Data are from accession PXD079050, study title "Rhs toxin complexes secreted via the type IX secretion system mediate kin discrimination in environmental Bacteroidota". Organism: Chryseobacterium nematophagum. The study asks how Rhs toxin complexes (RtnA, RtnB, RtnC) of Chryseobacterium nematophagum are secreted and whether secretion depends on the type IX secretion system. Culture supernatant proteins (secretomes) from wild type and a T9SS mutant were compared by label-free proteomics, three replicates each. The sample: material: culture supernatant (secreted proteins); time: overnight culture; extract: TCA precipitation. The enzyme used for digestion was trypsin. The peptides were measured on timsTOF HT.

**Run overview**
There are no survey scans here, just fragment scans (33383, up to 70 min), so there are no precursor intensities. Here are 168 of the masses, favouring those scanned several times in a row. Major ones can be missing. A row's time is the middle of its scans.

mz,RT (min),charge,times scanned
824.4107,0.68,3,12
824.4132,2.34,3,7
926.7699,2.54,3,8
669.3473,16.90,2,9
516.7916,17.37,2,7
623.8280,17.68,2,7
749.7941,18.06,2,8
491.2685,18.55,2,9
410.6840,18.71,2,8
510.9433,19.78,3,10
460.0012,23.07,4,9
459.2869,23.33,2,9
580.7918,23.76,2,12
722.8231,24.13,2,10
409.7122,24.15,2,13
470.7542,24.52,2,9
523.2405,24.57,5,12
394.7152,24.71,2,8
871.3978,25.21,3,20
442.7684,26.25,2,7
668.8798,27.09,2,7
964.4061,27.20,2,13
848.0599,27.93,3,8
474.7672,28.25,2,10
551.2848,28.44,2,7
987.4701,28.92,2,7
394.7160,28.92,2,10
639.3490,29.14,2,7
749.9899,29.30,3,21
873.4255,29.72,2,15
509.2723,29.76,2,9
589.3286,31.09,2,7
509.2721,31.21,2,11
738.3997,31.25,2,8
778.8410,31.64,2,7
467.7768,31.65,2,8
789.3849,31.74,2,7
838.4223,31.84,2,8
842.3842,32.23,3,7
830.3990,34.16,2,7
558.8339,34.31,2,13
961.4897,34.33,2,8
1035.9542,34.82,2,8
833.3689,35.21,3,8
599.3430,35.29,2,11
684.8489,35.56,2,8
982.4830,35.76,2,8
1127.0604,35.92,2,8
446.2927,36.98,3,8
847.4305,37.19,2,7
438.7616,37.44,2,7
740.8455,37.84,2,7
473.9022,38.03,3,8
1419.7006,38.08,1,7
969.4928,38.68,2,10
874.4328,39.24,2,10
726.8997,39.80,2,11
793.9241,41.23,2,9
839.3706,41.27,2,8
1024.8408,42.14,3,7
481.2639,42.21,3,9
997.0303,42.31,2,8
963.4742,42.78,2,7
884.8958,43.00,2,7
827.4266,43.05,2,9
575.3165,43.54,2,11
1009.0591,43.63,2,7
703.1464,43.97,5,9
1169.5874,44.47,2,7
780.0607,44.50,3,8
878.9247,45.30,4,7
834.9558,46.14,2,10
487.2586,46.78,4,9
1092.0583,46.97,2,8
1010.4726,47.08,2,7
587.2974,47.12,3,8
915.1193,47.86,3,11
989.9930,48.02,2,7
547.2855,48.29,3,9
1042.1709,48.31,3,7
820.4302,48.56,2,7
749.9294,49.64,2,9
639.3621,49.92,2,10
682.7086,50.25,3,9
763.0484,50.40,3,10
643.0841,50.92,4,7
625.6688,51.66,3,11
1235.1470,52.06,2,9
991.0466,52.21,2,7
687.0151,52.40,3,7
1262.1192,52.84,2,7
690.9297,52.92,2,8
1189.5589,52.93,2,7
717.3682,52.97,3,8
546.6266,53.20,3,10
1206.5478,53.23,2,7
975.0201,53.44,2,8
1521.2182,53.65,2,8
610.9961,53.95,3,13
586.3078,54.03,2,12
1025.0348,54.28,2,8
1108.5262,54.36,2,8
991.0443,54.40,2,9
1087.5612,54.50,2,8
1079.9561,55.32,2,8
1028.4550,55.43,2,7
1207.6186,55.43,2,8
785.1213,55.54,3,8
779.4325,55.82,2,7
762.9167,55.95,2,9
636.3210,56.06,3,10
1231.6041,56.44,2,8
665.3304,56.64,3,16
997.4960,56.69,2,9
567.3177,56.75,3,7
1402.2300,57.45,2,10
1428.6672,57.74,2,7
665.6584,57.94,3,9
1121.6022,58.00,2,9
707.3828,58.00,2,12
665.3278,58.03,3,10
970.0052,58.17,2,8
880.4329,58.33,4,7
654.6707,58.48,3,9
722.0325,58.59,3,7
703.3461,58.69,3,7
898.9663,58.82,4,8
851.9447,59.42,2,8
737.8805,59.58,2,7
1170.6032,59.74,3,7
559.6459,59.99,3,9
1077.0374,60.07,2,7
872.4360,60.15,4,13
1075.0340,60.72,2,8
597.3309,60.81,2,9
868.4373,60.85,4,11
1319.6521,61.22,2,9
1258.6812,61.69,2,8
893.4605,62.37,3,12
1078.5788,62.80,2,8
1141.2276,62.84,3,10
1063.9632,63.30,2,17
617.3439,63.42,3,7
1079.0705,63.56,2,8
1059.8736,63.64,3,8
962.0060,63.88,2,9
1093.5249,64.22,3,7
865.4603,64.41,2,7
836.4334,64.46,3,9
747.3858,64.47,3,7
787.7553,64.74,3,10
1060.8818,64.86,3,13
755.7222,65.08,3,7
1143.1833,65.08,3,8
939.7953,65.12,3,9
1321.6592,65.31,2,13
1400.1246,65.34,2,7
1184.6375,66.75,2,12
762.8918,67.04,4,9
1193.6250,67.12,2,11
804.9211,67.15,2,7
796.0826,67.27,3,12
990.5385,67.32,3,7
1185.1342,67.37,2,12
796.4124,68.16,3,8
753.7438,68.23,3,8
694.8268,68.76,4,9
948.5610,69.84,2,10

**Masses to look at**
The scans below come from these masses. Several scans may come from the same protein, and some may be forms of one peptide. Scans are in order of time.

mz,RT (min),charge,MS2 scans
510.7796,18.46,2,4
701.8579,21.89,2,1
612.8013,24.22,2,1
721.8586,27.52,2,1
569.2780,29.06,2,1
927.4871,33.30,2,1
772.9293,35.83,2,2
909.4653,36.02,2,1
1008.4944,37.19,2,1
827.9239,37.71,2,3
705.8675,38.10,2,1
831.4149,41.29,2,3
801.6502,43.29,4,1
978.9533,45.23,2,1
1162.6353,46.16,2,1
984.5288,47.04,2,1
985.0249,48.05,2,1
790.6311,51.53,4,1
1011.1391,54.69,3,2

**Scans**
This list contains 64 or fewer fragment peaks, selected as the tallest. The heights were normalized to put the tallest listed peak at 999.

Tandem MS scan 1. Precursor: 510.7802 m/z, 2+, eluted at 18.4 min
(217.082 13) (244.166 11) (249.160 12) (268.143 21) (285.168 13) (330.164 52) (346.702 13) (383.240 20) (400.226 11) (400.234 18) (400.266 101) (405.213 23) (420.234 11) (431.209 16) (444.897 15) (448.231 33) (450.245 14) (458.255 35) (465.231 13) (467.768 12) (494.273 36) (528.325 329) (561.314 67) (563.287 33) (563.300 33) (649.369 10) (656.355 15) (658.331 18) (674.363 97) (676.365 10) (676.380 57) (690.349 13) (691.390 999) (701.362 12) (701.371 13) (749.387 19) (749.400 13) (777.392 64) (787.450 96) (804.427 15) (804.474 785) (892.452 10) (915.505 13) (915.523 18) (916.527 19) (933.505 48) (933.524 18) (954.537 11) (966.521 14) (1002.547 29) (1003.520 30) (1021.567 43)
Top hit: SELYQRPK
Chance of being right: 99%
Matched peaks: 217.082 = b2, 244.166 = y2, 285.168 = internal-QR, 330.164 = b3, 383.240 = y3-NH3, 400.266 = y3, 405.213 = internal-LYQ, 448.231 = internal-YQR, 458.255 = y7-H2O^2+, 528.325 = y4, 561.314 = internal-LYQR, 674.363 = y5-NH3, 691.390 = y5, 749.400 = a6, 777.392 = b6, 787.450 = y6-NH3, 804.474 = y6, 915.505 = y7-H2O, 933.524 = y7

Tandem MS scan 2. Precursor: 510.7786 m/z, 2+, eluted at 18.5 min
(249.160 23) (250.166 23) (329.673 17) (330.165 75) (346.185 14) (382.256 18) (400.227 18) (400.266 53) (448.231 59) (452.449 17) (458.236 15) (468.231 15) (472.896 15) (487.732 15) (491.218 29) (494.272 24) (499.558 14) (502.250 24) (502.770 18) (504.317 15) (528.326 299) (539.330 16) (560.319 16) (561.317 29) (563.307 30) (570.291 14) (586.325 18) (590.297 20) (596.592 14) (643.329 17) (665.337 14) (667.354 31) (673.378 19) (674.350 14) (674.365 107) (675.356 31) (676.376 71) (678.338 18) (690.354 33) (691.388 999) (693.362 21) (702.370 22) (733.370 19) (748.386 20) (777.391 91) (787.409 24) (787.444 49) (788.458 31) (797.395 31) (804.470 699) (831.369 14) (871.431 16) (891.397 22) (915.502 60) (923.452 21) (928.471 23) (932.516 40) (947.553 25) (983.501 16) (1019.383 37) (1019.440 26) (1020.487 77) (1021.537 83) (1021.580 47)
The same precursor as scan 1 and at about the same time. The peaks in common include scan 1's b3, b6, y3, y4, y5 and y6.
Top hit: SELYQRPK
Chance of being right: 99%
Matched peaks: 330.165 = b3, 382.256 = y3-H2O, 400.266 = y3, 448.231 = internal-YQR, 528.326 = y4, 561.317 = internal-LYQR, 674.365 = y5-NH3, 691.388 = y5, 777.391 = b6, 787.444 = y6-NH3, 804.470 = y6, 915.502 = y7-H2O

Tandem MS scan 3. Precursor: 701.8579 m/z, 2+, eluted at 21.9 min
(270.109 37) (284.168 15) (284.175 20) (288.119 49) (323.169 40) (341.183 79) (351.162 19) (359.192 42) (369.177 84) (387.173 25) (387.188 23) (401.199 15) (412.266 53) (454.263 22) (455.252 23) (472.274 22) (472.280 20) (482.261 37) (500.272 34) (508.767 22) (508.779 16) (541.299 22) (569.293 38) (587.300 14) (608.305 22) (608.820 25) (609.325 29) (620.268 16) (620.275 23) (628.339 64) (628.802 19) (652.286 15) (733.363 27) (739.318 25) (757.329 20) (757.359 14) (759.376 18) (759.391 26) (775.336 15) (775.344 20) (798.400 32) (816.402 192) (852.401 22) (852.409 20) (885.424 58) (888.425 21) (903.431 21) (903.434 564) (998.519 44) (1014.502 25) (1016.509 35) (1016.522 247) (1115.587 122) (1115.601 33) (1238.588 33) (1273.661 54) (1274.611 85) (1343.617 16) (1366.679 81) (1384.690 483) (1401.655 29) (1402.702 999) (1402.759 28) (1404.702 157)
Top hit: EGTVLSGMTDKHK
Chance of being right: 99%
Matched peaks: 270.109 = b3-H2O, 284.175 = y2, 288.119 = b3, 359.192 = a4, 369.177 = b4-H2O, 387.188 = b4, 412.266 = y3, 472.274 = a5, 482.261 = b5-H2O, 500.272 = b5, 508.767 = y9^2+, 569.293 = b6-H2O, 587.300 = b6, 608.820 = y11^2+, 609.325 = y11^2+ 13C, 628.339 = y5, 628.802 = b12^2+, 757.359 = b8-H2O, 759.376 = y6, 798.400 = y7-H2O, 816.402 = y7, 885.424 = y8-H2O, 903.434 = y8, 998.519 = y9-H2O, 1016.522 = y9, 1115.587 = y10, 1238.588 = b12-H2O, 1273.661 = y12, 1402.702 = prec

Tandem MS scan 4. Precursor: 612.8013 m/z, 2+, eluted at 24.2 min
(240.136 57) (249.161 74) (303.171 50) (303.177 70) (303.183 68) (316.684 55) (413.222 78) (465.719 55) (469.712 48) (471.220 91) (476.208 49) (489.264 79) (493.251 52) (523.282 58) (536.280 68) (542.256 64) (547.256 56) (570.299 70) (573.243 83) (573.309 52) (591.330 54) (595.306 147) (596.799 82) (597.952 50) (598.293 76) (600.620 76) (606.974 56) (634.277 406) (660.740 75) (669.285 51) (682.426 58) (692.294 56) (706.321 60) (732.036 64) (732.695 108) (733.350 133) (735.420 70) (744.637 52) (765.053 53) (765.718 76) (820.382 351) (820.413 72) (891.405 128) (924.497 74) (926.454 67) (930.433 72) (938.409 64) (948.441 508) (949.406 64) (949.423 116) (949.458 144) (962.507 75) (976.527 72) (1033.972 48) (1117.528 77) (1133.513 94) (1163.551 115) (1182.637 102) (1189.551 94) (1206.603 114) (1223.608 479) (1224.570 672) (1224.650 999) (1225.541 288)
Top hit: YLGASVSEDQR
Chance of being right: 99%
Matched peaks: 249.161 = a2, 303.177 = y2, 465.719 = y9-H2O^2+, 547.256 = y4, 573.309 = b6-H2O, 634.277 = y5, 733.350 = y6, 820.382 = y7, 891.405 = y8, 930.433 = y9-H2O, 948.441 = y9

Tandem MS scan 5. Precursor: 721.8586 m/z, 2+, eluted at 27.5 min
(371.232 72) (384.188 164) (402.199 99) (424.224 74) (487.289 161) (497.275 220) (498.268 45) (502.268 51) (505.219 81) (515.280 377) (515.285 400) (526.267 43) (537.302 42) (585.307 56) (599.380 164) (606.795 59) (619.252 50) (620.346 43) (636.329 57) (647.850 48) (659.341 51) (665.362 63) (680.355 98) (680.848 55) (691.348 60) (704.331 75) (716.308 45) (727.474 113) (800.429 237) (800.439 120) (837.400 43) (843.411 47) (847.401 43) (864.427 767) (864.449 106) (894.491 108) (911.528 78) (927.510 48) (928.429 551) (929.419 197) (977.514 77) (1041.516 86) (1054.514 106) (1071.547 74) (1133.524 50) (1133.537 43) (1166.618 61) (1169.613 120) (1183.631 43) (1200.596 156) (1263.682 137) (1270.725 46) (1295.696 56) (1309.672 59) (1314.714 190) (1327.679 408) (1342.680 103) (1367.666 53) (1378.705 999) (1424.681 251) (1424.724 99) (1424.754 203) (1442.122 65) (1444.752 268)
Top hit: DGTKIPM[+15.9949]M[+15.9949]INYK
Chance of being right: 99%
Matched peaks: 384.188 = b4-H2O, 402.199 = b4, 424.224 = y3, 487.289 = a5, 497.275 = b5-H2O, 505.219 = internal-IPM[+15.9949]M[+15.9949], 515.280 = b5, 537.302 = y4, 585.307 = y9^2+, 620.346 = y5-CH4SO, 864.427 = y7-CH4SO, 928.429 = y7, 977.514 = y8-CH4SO, 1041.516 = y8, 1133.537 = b10, 1169.613 = y9, 1263.682 = y11-CH4SO, 1309.672 = y11-H2O, 1327.679 = y11

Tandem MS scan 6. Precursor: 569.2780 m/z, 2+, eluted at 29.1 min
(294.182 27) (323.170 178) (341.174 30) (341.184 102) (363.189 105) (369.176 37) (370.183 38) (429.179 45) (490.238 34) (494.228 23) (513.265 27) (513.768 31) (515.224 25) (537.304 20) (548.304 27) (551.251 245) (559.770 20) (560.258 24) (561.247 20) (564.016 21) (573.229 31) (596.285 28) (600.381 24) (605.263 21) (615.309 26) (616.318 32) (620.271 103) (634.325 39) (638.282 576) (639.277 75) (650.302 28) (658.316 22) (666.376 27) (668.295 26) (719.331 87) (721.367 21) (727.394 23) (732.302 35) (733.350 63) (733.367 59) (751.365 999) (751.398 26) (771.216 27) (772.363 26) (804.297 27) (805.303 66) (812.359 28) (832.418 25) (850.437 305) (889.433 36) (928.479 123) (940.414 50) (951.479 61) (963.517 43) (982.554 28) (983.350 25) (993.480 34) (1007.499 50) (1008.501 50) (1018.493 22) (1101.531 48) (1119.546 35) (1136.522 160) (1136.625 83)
Against scan 3, this peptide measures about 265.16 Da lighter. Shifted by that mass: scan 3's y5 to 363.189 (y3 here), y6 to 494.228 (y4 here), y7 to 551.251 (y5 here), y8 to 638.282 (y6 here), y9 to 751.365 (y7 here).
Top hit: EGTVLSGMTDK
Chance of being right: 99%
Matched peaks: 363.189 = y3, 369.176 = b4-H2O, 494.228 = y4, 551.251 = y5, 620.271 = y6-H2O, 638.282 = y6, 733.350 = y7-H2O, 751.365 = y7, 832.418 = y8-H2O, 850.437 = y8, 951.479 = y9, 1008.501 = y10

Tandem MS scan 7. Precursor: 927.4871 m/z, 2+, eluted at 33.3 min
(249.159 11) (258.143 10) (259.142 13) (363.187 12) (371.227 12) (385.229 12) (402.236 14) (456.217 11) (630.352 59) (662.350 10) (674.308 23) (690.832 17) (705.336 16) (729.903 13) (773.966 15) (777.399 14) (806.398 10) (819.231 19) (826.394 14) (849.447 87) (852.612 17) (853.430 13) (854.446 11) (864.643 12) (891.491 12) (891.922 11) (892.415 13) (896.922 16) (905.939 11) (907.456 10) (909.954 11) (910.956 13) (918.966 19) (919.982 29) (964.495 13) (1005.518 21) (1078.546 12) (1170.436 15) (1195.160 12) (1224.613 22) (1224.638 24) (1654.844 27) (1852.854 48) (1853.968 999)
Top hit: AKTTEVFLDPNKFSEK
Chance of being right: 99%
Matched peaks: 258.143 = y2-H2O, 363.187 = y3, 402.236 = b4, 630.352 = b6, 662.350 = y11^2+, 777.399 = b7, 849.447 = y7, 854.446 = b15^2+, 918.966 = prec-NH3^2+, 1005.518 = b9, 1224.638 = y10, 1654.844 = y14, 1853.968 = prec

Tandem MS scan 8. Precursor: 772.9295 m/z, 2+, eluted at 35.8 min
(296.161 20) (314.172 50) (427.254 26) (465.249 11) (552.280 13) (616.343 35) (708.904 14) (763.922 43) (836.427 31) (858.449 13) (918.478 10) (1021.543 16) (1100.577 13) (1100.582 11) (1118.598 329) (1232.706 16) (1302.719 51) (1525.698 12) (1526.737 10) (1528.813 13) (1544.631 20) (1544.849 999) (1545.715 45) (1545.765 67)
Top hit: EIALPGKGNISGFGGK
Chance of being right: 90%
Matched peaks: 296.161 = b3-H2O, 314.172 = b3, 427.254 = b4, 465.249 = y5, 552.280 = y6, 616.343 = y13^2+, 763.922 = prec-H2O^2+, 836.427 = y9, 1021.543 = y11, 1100.582 = y12-H2O, 1118.598 = y12, 1302.719 = y14, 1544.849 = prec

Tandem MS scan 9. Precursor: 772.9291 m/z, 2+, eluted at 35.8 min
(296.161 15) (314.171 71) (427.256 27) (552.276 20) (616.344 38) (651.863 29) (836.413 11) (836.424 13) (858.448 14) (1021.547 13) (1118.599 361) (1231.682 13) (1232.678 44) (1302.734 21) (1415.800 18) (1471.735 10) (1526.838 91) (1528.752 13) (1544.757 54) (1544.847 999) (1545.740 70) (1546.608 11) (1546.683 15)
Same precursor as scan 8 and at about the same time. Recurring here: that scan's b3, b4, y6, y9, y11, y12 and y13^2+.
Top hit: EIALPGKGNISGFGGK
Chance of being right: 90%
Matched peaks: 296.161 = b3-H2O, 314.171 = b3, 427.256 = b4, 552.276 = y6, 616.344 = y13^2+, 651.863 = y14^2+, 836.424 = y9, 1021.547 = y11, 1118.599 = y12, 1231.682 = y13, 1415.800 = y15, 1544.847 = prec

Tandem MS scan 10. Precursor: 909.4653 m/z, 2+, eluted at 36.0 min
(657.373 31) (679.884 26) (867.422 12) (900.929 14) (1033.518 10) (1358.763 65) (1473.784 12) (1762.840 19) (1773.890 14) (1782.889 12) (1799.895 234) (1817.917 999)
Top hit: QSEDVLIFGGDQTPRR
Chance of being right: 90%
Matched peaks: 657.373 = y5, 679.884 = y12^2+, 1033.518 = y9, 1358.763 = y12, 1473.784 = y13, 1817.917 = prec

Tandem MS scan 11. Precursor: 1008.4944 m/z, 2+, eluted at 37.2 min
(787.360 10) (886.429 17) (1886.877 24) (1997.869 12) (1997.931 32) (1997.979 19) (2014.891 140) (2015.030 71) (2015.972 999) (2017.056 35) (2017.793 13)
Top hit: KWVDEEVNYTQNYLSK
Chance of being right: 60%
Lower-ranked matches: other - 40%
Matched peaks: 787.360 = b6, 886.429 = b7, 2015.972 = prec

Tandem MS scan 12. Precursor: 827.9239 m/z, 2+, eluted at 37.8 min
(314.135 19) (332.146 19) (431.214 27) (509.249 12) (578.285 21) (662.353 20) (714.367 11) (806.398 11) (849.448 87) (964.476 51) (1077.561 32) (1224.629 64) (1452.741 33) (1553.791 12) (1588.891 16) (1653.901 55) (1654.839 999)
Against scan 7, the neutral mass is about 199.13 Da lighter. The peaks in common include that scan's y7, y10 and y11^2+. Shifted by that mass: scan 7's b6 to 431.214 (b4 here), b7 to 578.285 (b5 here), b9 to 806.398 (b7 here).
Top hit: TTEVFLDPNKFSEK
Chance of being right: 99%
Matched peaks: 314.135 = b3-H2O, 332.146 = b3, 431.214 = b4, 578.285 = b5, 662.353 = y11^2+, 806.398 = b7, 849.448 = y7, 964.476 = y8, 1077.561 = y9, 1224.629 = y10, 1452.741 = y12, 1553.791 = y13, 1654.839 = prec

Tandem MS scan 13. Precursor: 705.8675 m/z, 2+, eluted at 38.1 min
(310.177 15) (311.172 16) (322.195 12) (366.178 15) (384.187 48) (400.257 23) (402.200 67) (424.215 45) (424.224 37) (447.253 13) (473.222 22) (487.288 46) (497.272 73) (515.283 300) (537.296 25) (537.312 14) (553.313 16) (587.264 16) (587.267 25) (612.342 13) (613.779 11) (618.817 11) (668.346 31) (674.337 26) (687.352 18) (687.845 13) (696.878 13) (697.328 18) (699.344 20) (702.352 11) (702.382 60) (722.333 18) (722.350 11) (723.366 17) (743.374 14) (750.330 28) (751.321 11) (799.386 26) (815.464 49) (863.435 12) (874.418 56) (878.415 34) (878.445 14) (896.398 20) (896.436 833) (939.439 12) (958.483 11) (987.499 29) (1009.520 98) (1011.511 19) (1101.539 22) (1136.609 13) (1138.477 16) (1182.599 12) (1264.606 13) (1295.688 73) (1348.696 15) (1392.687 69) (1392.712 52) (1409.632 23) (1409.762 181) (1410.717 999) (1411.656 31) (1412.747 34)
Against scan 5, the neutral mass is about 31.98 Da lighter. Recurring here: scan 5's b4, b5, y3 and y4. Shifted by that mass: scan 5's b10 to 1101.539, y7 to 896.436, y8 to 1009.520, y11 to 1295.688.
Top hit: DGTKIPMMINYK
Chance of being right: 99%
Matched peaks: 310.177 = y2, 384.187 = b4-H2O, 400.257 = internal-GTKI, 402.200 = b4, 424.215 = y3, 473.222 = internal-IPMM, 487.288 = a5, 497.272 = b5-H2O, 515.283 = b5, 537.296 = y4, 587.267 = internal-PMMIN, 612.342 = b6, 668.346 = y5, 743.374 = b7, 750.330 = internal-PMMINY, 799.386 = y6, 874.418 = b8, 896.436 = y7, 987.499 = b9, 1009.520 = y8, 1101.539 = b10, 1264.606 = b11, 1295.688 = y11, 1410.717 = prec

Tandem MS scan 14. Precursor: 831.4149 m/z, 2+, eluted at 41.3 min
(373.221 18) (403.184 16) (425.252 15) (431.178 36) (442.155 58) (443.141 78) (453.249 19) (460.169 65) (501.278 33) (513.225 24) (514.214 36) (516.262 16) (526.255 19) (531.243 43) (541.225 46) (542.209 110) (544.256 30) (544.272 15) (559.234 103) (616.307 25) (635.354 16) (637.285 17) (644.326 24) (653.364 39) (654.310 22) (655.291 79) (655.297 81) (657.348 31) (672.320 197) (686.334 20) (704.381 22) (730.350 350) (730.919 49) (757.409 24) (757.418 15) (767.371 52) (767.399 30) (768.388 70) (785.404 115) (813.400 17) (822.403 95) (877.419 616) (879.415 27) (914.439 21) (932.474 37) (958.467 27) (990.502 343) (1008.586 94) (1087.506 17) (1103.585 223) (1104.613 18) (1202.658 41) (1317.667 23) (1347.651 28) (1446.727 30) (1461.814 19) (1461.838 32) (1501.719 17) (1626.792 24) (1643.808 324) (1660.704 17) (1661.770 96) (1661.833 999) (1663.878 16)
Against scan 10, the neutral mass is about 156.10 Da lighter. Moved by the same mass: that scan's y5 to 501.278 (y4 here), y9 to 877.419 (y8 here), y12 to 1202.658 (y11 here).
Top hit: QSEDVLIFGGDQTPR
Chance of being right: 99%
Matched peaks: 373.221 = y3, 431.178 = internal-SEDV, 442.155 = b4-H2O, 443.141 = b4-NH3, 460.169 = b4, 501.278 = y4, 531.243 = a5, 541.225 = b5-H2O, 542.209 = b5-NH3, 559.234 = b5, 616.307 = y5, 644.326 = a6, 654.310 = b6-H2O, 655.291 = b6-NH3, 672.320 = b6, 730.350 = y7, 757.409 = a7, 767.399 = b7-H2O, 785.404 = b7, 822.403 = prec-H2O^2+, 877.419 = y8, 932.474 = b8, 990.502 = y9, 1103.585 = y10, 1202.658 = y11, 1446.727 = y13

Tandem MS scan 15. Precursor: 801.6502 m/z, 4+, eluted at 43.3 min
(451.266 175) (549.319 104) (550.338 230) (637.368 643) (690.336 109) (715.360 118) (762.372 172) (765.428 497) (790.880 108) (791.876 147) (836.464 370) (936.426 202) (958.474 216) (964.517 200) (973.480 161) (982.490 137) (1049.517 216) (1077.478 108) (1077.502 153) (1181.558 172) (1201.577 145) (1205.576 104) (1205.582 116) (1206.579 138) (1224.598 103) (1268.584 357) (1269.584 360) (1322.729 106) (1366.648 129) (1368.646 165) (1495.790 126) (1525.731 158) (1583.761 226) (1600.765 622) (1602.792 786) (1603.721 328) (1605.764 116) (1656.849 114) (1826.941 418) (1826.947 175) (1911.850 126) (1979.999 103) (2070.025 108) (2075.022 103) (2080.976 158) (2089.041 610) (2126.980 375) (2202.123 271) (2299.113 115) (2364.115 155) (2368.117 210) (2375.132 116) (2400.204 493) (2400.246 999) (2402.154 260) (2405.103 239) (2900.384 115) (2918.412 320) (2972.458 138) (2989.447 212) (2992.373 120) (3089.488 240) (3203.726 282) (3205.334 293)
Top hit: ITAPFKEGDYTYYYKNDGLQAQSVLYR
Chance of being right: 90%
Matched peaks: 451.266 = y3, 550.338 = y4, 637.368 = y5, 765.428 = y6, 836.464 = y7, 964.517 = y8, 973.480 = y24^3+, 982.490 = y16-NH3^2+, 1205.582 = b11-H2O, 1206.579 = b11-NH3, 1368.646 = b12-H2O, 2126.980 = b18, 2368.117 = b20, 2900.384 = y24-H2O, 2918.412 = y24, 2989.447 = y25

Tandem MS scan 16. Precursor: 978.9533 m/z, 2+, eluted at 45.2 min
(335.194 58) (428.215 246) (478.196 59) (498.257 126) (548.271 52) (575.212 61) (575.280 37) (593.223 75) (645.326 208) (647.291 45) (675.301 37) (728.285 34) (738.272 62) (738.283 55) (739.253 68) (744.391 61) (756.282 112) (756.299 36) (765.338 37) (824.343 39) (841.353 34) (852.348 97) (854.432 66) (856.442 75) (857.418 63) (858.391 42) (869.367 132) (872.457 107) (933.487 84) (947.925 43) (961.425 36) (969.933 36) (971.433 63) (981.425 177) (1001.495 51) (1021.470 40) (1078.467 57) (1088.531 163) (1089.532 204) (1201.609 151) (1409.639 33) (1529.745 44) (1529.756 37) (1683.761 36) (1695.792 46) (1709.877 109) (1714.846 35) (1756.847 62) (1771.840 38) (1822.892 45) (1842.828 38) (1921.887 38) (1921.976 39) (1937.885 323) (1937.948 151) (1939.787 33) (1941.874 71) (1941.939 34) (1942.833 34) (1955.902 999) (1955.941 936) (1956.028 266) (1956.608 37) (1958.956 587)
Top hit: FNTDDYISEQVFYTSK
Chance of being right: 99%
Matched peaks: 335.194 = y3, 478.196 = b4, 498.257 = y4, 575.212 = b5-H2O, 593.223 = b5, 645.326 = y5, 738.272 = b6-H2O, 739.253 = b6-NH3, 744.391 = y6, 756.282 = b6, 852.348 = b7-NH3, 854.432 = y7-H2O, 869.367 = b7, 872.457 = y7, 969.933 = prec-H2O^2+, 1001.495 = y8, 1088.531 = y9, 1089.532 = y9 13C, 1201.609 = y10, 1695.792 = y14

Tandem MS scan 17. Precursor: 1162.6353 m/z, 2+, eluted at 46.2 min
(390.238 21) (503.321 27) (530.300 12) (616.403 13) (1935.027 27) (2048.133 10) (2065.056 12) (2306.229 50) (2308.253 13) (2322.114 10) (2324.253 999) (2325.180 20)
Top hit: YLIISAANATNGNELYIKDLK
Chance of being right: 90%
Matched peaks: 390.238 = b3, 503.321 = b4, 616.403 = y5, 1935.027 = y18, 2048.133 = y19, 2065.056 = b19, 2324.253 = prec

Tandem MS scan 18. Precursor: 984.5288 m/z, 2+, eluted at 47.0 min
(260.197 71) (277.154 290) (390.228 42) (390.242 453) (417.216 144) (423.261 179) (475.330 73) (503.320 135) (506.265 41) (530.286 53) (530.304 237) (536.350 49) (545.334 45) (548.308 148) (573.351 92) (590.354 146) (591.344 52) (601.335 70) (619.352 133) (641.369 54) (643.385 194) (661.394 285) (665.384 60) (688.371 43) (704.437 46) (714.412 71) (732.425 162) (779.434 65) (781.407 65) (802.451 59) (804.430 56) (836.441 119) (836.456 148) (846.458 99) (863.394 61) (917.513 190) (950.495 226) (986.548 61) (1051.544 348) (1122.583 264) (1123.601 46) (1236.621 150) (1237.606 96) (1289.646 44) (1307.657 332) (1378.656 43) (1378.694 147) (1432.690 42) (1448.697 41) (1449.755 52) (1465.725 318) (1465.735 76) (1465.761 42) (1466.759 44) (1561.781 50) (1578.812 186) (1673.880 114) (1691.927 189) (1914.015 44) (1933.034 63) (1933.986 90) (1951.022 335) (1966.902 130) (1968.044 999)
Relative to scan 17, this peptide measures about 356.21 Da lighter. Recurring here: that scan's b3 and b4. Moved by the same mass: that scan's y5 to 260.197 (y2 here), y18 to 1578.812 (y15 here), y19 to 1691.927 (y16 here).
Top hit: YLIISAANATNGNELYIK
Chance of being right: 99%
Matched peaks: 260.197 = y2, 277.154 = b2, 390.242 = b3, 423.261 = y3, 475.330 = a4, 503.320 = b4, 536.350 = y4, 590.354 = b5, 643.385 = b6-H2O, 661.394 = b6, 665.384 = y5, 704.437 = a7, 714.412 = b7-H2O, 732.425 = b7, 779.434 = y6, 781.407 = y15-NH3^2+, 836.456 = y7, 846.458 = b8, 917.513 = b9, 950.495 = y8, 1051.544 = y9, 1122.583 = y10, 1236.621 = y11, 1289.646 = y12-H2O, 1307.657 = y12, 1378.694 = y13, 1432.690 = b14, 1448.697 = y14-NH3, 1465.725 = y14, 1561.781 = y15-NH3, 1578.812 = y15, 1673.880 = y16-H2O, 1691.927 = y16, 1968.044 = prec

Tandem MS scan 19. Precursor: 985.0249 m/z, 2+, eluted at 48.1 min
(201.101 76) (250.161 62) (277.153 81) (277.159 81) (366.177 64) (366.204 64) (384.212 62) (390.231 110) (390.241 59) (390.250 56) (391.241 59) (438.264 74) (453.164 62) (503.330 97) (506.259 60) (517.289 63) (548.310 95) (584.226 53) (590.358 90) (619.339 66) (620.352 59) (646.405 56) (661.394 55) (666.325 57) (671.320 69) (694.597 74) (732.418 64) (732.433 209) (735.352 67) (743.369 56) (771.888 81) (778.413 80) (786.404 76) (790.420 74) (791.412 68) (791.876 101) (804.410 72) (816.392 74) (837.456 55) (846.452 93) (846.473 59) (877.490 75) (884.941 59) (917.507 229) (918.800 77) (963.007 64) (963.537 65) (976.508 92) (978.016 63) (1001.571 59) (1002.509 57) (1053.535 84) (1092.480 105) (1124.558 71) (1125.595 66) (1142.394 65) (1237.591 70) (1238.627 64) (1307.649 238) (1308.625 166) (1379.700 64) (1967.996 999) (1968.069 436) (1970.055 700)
Top hit: YLIISAANATN[+0.9840]GNELYIK
Chance of being right: 30%
Lower-ranked matches: YLIISAANATNGN[+0.9840]ELYIK - 10%; other - 60%
The doubt is over which residue is modified.
Matched peaks for the first candidate: 277.153 = b2, 390.241 = b3, 503.330 = b4, 590.358 = b5, 661.394 = b6, 732.433 = b7, 846.473 = b8, 917.507 = b9, 976.508 = prec-NH3^2+, 1237.591 = y11, 1308.625 = y12, 1379.700 = y13

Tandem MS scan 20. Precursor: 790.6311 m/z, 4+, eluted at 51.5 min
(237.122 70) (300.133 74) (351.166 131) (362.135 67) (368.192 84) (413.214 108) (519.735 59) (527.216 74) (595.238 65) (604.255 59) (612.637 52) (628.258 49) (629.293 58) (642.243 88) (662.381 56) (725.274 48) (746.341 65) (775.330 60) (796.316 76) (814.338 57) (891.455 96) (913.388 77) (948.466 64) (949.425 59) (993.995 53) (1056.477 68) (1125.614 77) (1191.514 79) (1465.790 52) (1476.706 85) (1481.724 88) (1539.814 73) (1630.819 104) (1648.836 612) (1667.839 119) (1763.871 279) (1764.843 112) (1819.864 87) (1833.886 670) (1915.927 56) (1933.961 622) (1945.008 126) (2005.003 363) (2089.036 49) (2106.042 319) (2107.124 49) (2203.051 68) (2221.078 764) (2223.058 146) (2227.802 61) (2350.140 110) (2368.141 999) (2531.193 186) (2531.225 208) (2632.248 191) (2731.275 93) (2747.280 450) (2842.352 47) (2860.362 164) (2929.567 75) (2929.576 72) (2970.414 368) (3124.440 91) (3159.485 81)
Top hit: GNQIDTYFDTAVADPFRDLENDSQATKK
Chance of being right: 90%
Matched peaks: 300.133 = b3, 413.214 = b4, 527.216 = internal-DTYF, 629.293 = b6, 662.381 = y6, 775.330 = b7-NH3, 891.455 = y8, 993.995 = y18-H2O^2+, 1630.819 = y14-H2O, 1648.836 = y14, 1763.871 = y15, 1915.927 = y17-H2O, 1933.961 = y17, 2005.003 = y18, 2089.036 = y19-NH3, 2106.042 = y19, 2203.051 = y20-H2O, 2221.078 = y20, 2350.140 = y21-H2O, 2368.141 = y21, 2531.193 = y22, 2632.248 = y23, 2747.280 = y24, 2842.352 = y25-H2O, 2860.362 = y25, 2970.414 = y26-H2O, 3159.485 = prec

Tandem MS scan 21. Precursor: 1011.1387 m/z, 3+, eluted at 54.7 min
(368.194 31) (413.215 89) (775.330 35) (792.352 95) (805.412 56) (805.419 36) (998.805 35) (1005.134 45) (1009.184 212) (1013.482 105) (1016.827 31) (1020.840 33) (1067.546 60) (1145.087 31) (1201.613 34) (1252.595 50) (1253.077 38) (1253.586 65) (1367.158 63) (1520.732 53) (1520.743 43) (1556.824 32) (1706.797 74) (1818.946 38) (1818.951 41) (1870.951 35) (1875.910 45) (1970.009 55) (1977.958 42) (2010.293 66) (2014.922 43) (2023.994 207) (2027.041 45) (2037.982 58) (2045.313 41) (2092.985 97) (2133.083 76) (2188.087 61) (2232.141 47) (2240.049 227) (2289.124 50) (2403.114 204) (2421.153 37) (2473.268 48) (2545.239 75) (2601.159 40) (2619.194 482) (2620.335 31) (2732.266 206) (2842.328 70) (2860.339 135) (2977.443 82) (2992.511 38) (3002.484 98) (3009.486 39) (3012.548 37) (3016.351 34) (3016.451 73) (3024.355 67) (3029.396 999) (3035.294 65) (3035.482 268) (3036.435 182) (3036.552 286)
Compared with scan 20, this peptide measures about 128.10 Da lighter. The peaks in common include scan 20's b4. Moved by the same mass: that scan's y14 to 1520.732 (y13 here), y19 to 1977.958 (y18 here), y20 to 2092.985 (y19 here), y21 to 2240.049 (y20 here), y22 to 2403.114 (y21 here).
Top hit: GNQIDTYFDTAVADPFRDLENDSQATK
Chance of being right: 90%
Matched peaks: 413.215 = b4, 775.330 = b7-NH3, 792.352 = b7, 1005.134 = prec-H2O^3+, 1252.595 = y22^2+, 1520.732 = y13, 1706.797 = y15, 1977.958 = y18, 2092.985 = y19, 2240.049 = y20, 2403.114 = y21, 2601.159 = y23-H2O, 2619.194 = y23, 2732.266 = y24, 2842.328 = y25-H2O, 2860.339 = y25

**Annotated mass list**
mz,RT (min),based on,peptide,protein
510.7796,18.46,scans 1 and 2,SELYQRPK,prolyl oligopeptidase (A0A3M7LGG9)
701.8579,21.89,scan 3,EGTVLSGMTDKHK,prolyl oligopeptidase (A0A3M7LGG9)
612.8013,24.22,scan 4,YLGASVSEDQR,prolyl oligopeptidase (A0A3M7LGG9)
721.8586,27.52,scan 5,DGTKIPM[+15.9949]M[+15.9949]INYK,prolyl oligopeptidase (A0A3M7LGG9)
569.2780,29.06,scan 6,EGTVLSGMTDK,prolyl oligopeptidase (A0A3M7LGG9)
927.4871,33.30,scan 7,AKTTEVFLDPNKFSEK,prolyl oligopeptidase (A0A3M7LGG9)
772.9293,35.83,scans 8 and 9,EIALPGKGNISGFGGK,prolyl oligopeptidase (A0A3M7LGG9)
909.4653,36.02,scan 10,QSEDVLIFGGDQTPRR,prolyl oligopeptidase (A0A3M7LGG9)
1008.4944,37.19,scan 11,KWVDEEVNYTQNYLSK (uncertain),"prolyl oligopeptidase (A0A3M7LGG9), if the peptide is right"
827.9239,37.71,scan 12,TTEVFLDPNKFSEK,prolyl oligopeptidase (A0A3M7LGG9)
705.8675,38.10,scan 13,DGTKIPMMINYK,prolyl oligopeptidase (A0A3M7LGG9)
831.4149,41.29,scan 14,QSEDVLIFGGDQTPR,prolyl oligopeptidase (A0A3M7LGG9)
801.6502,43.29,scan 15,ITAPFKEGDYTYYYKNDGLQAQSVLYR,prolyl oligopeptidase (A0A3M7LGG9)
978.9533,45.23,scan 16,FNTDDYISEQVFYTSK,prolyl oligopeptidase (A0A3M7LGG9)
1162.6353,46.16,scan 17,YLIISAANATNGNELYIKDLK,prolyl oligopeptidase (A0A3M7LGG9)
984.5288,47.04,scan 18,YLIISAANATNGNELYIK,prolyl oligopeptidase (A0A3M7LGG9)
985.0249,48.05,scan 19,YLIISAANATN[+0.9840]GNELYIK (only a guess),"prolyl oligopeptidase (A0A3M7LGG9), if the peptide is right"
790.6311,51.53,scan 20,GNQIDTYFDTAVADPFRDLENDSQATKK,prolyl oligopeptidase (A0A3M7LGG9)
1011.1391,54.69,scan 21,GNQIDTYFDTAVADPFRDLENDSQATK,prolyl oligopeptidase (A0A3M7LGG9)

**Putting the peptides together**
- Scans 1, 2, 3, 4, 5, 6, 7, 8, 9, 10, 12, 13, 14, 15, 16, 17, 18, 20 and 21: 16 peptides of prolyl oligopeptidase (D1632_01215, A0A3M7LGG9). These scans cover residues 31-58, 93-119, 124-139, 211-223, 233-280, 377-392, 421-428 and 431-458 of its 701 residues. Scans 11 and 19 may belong here too.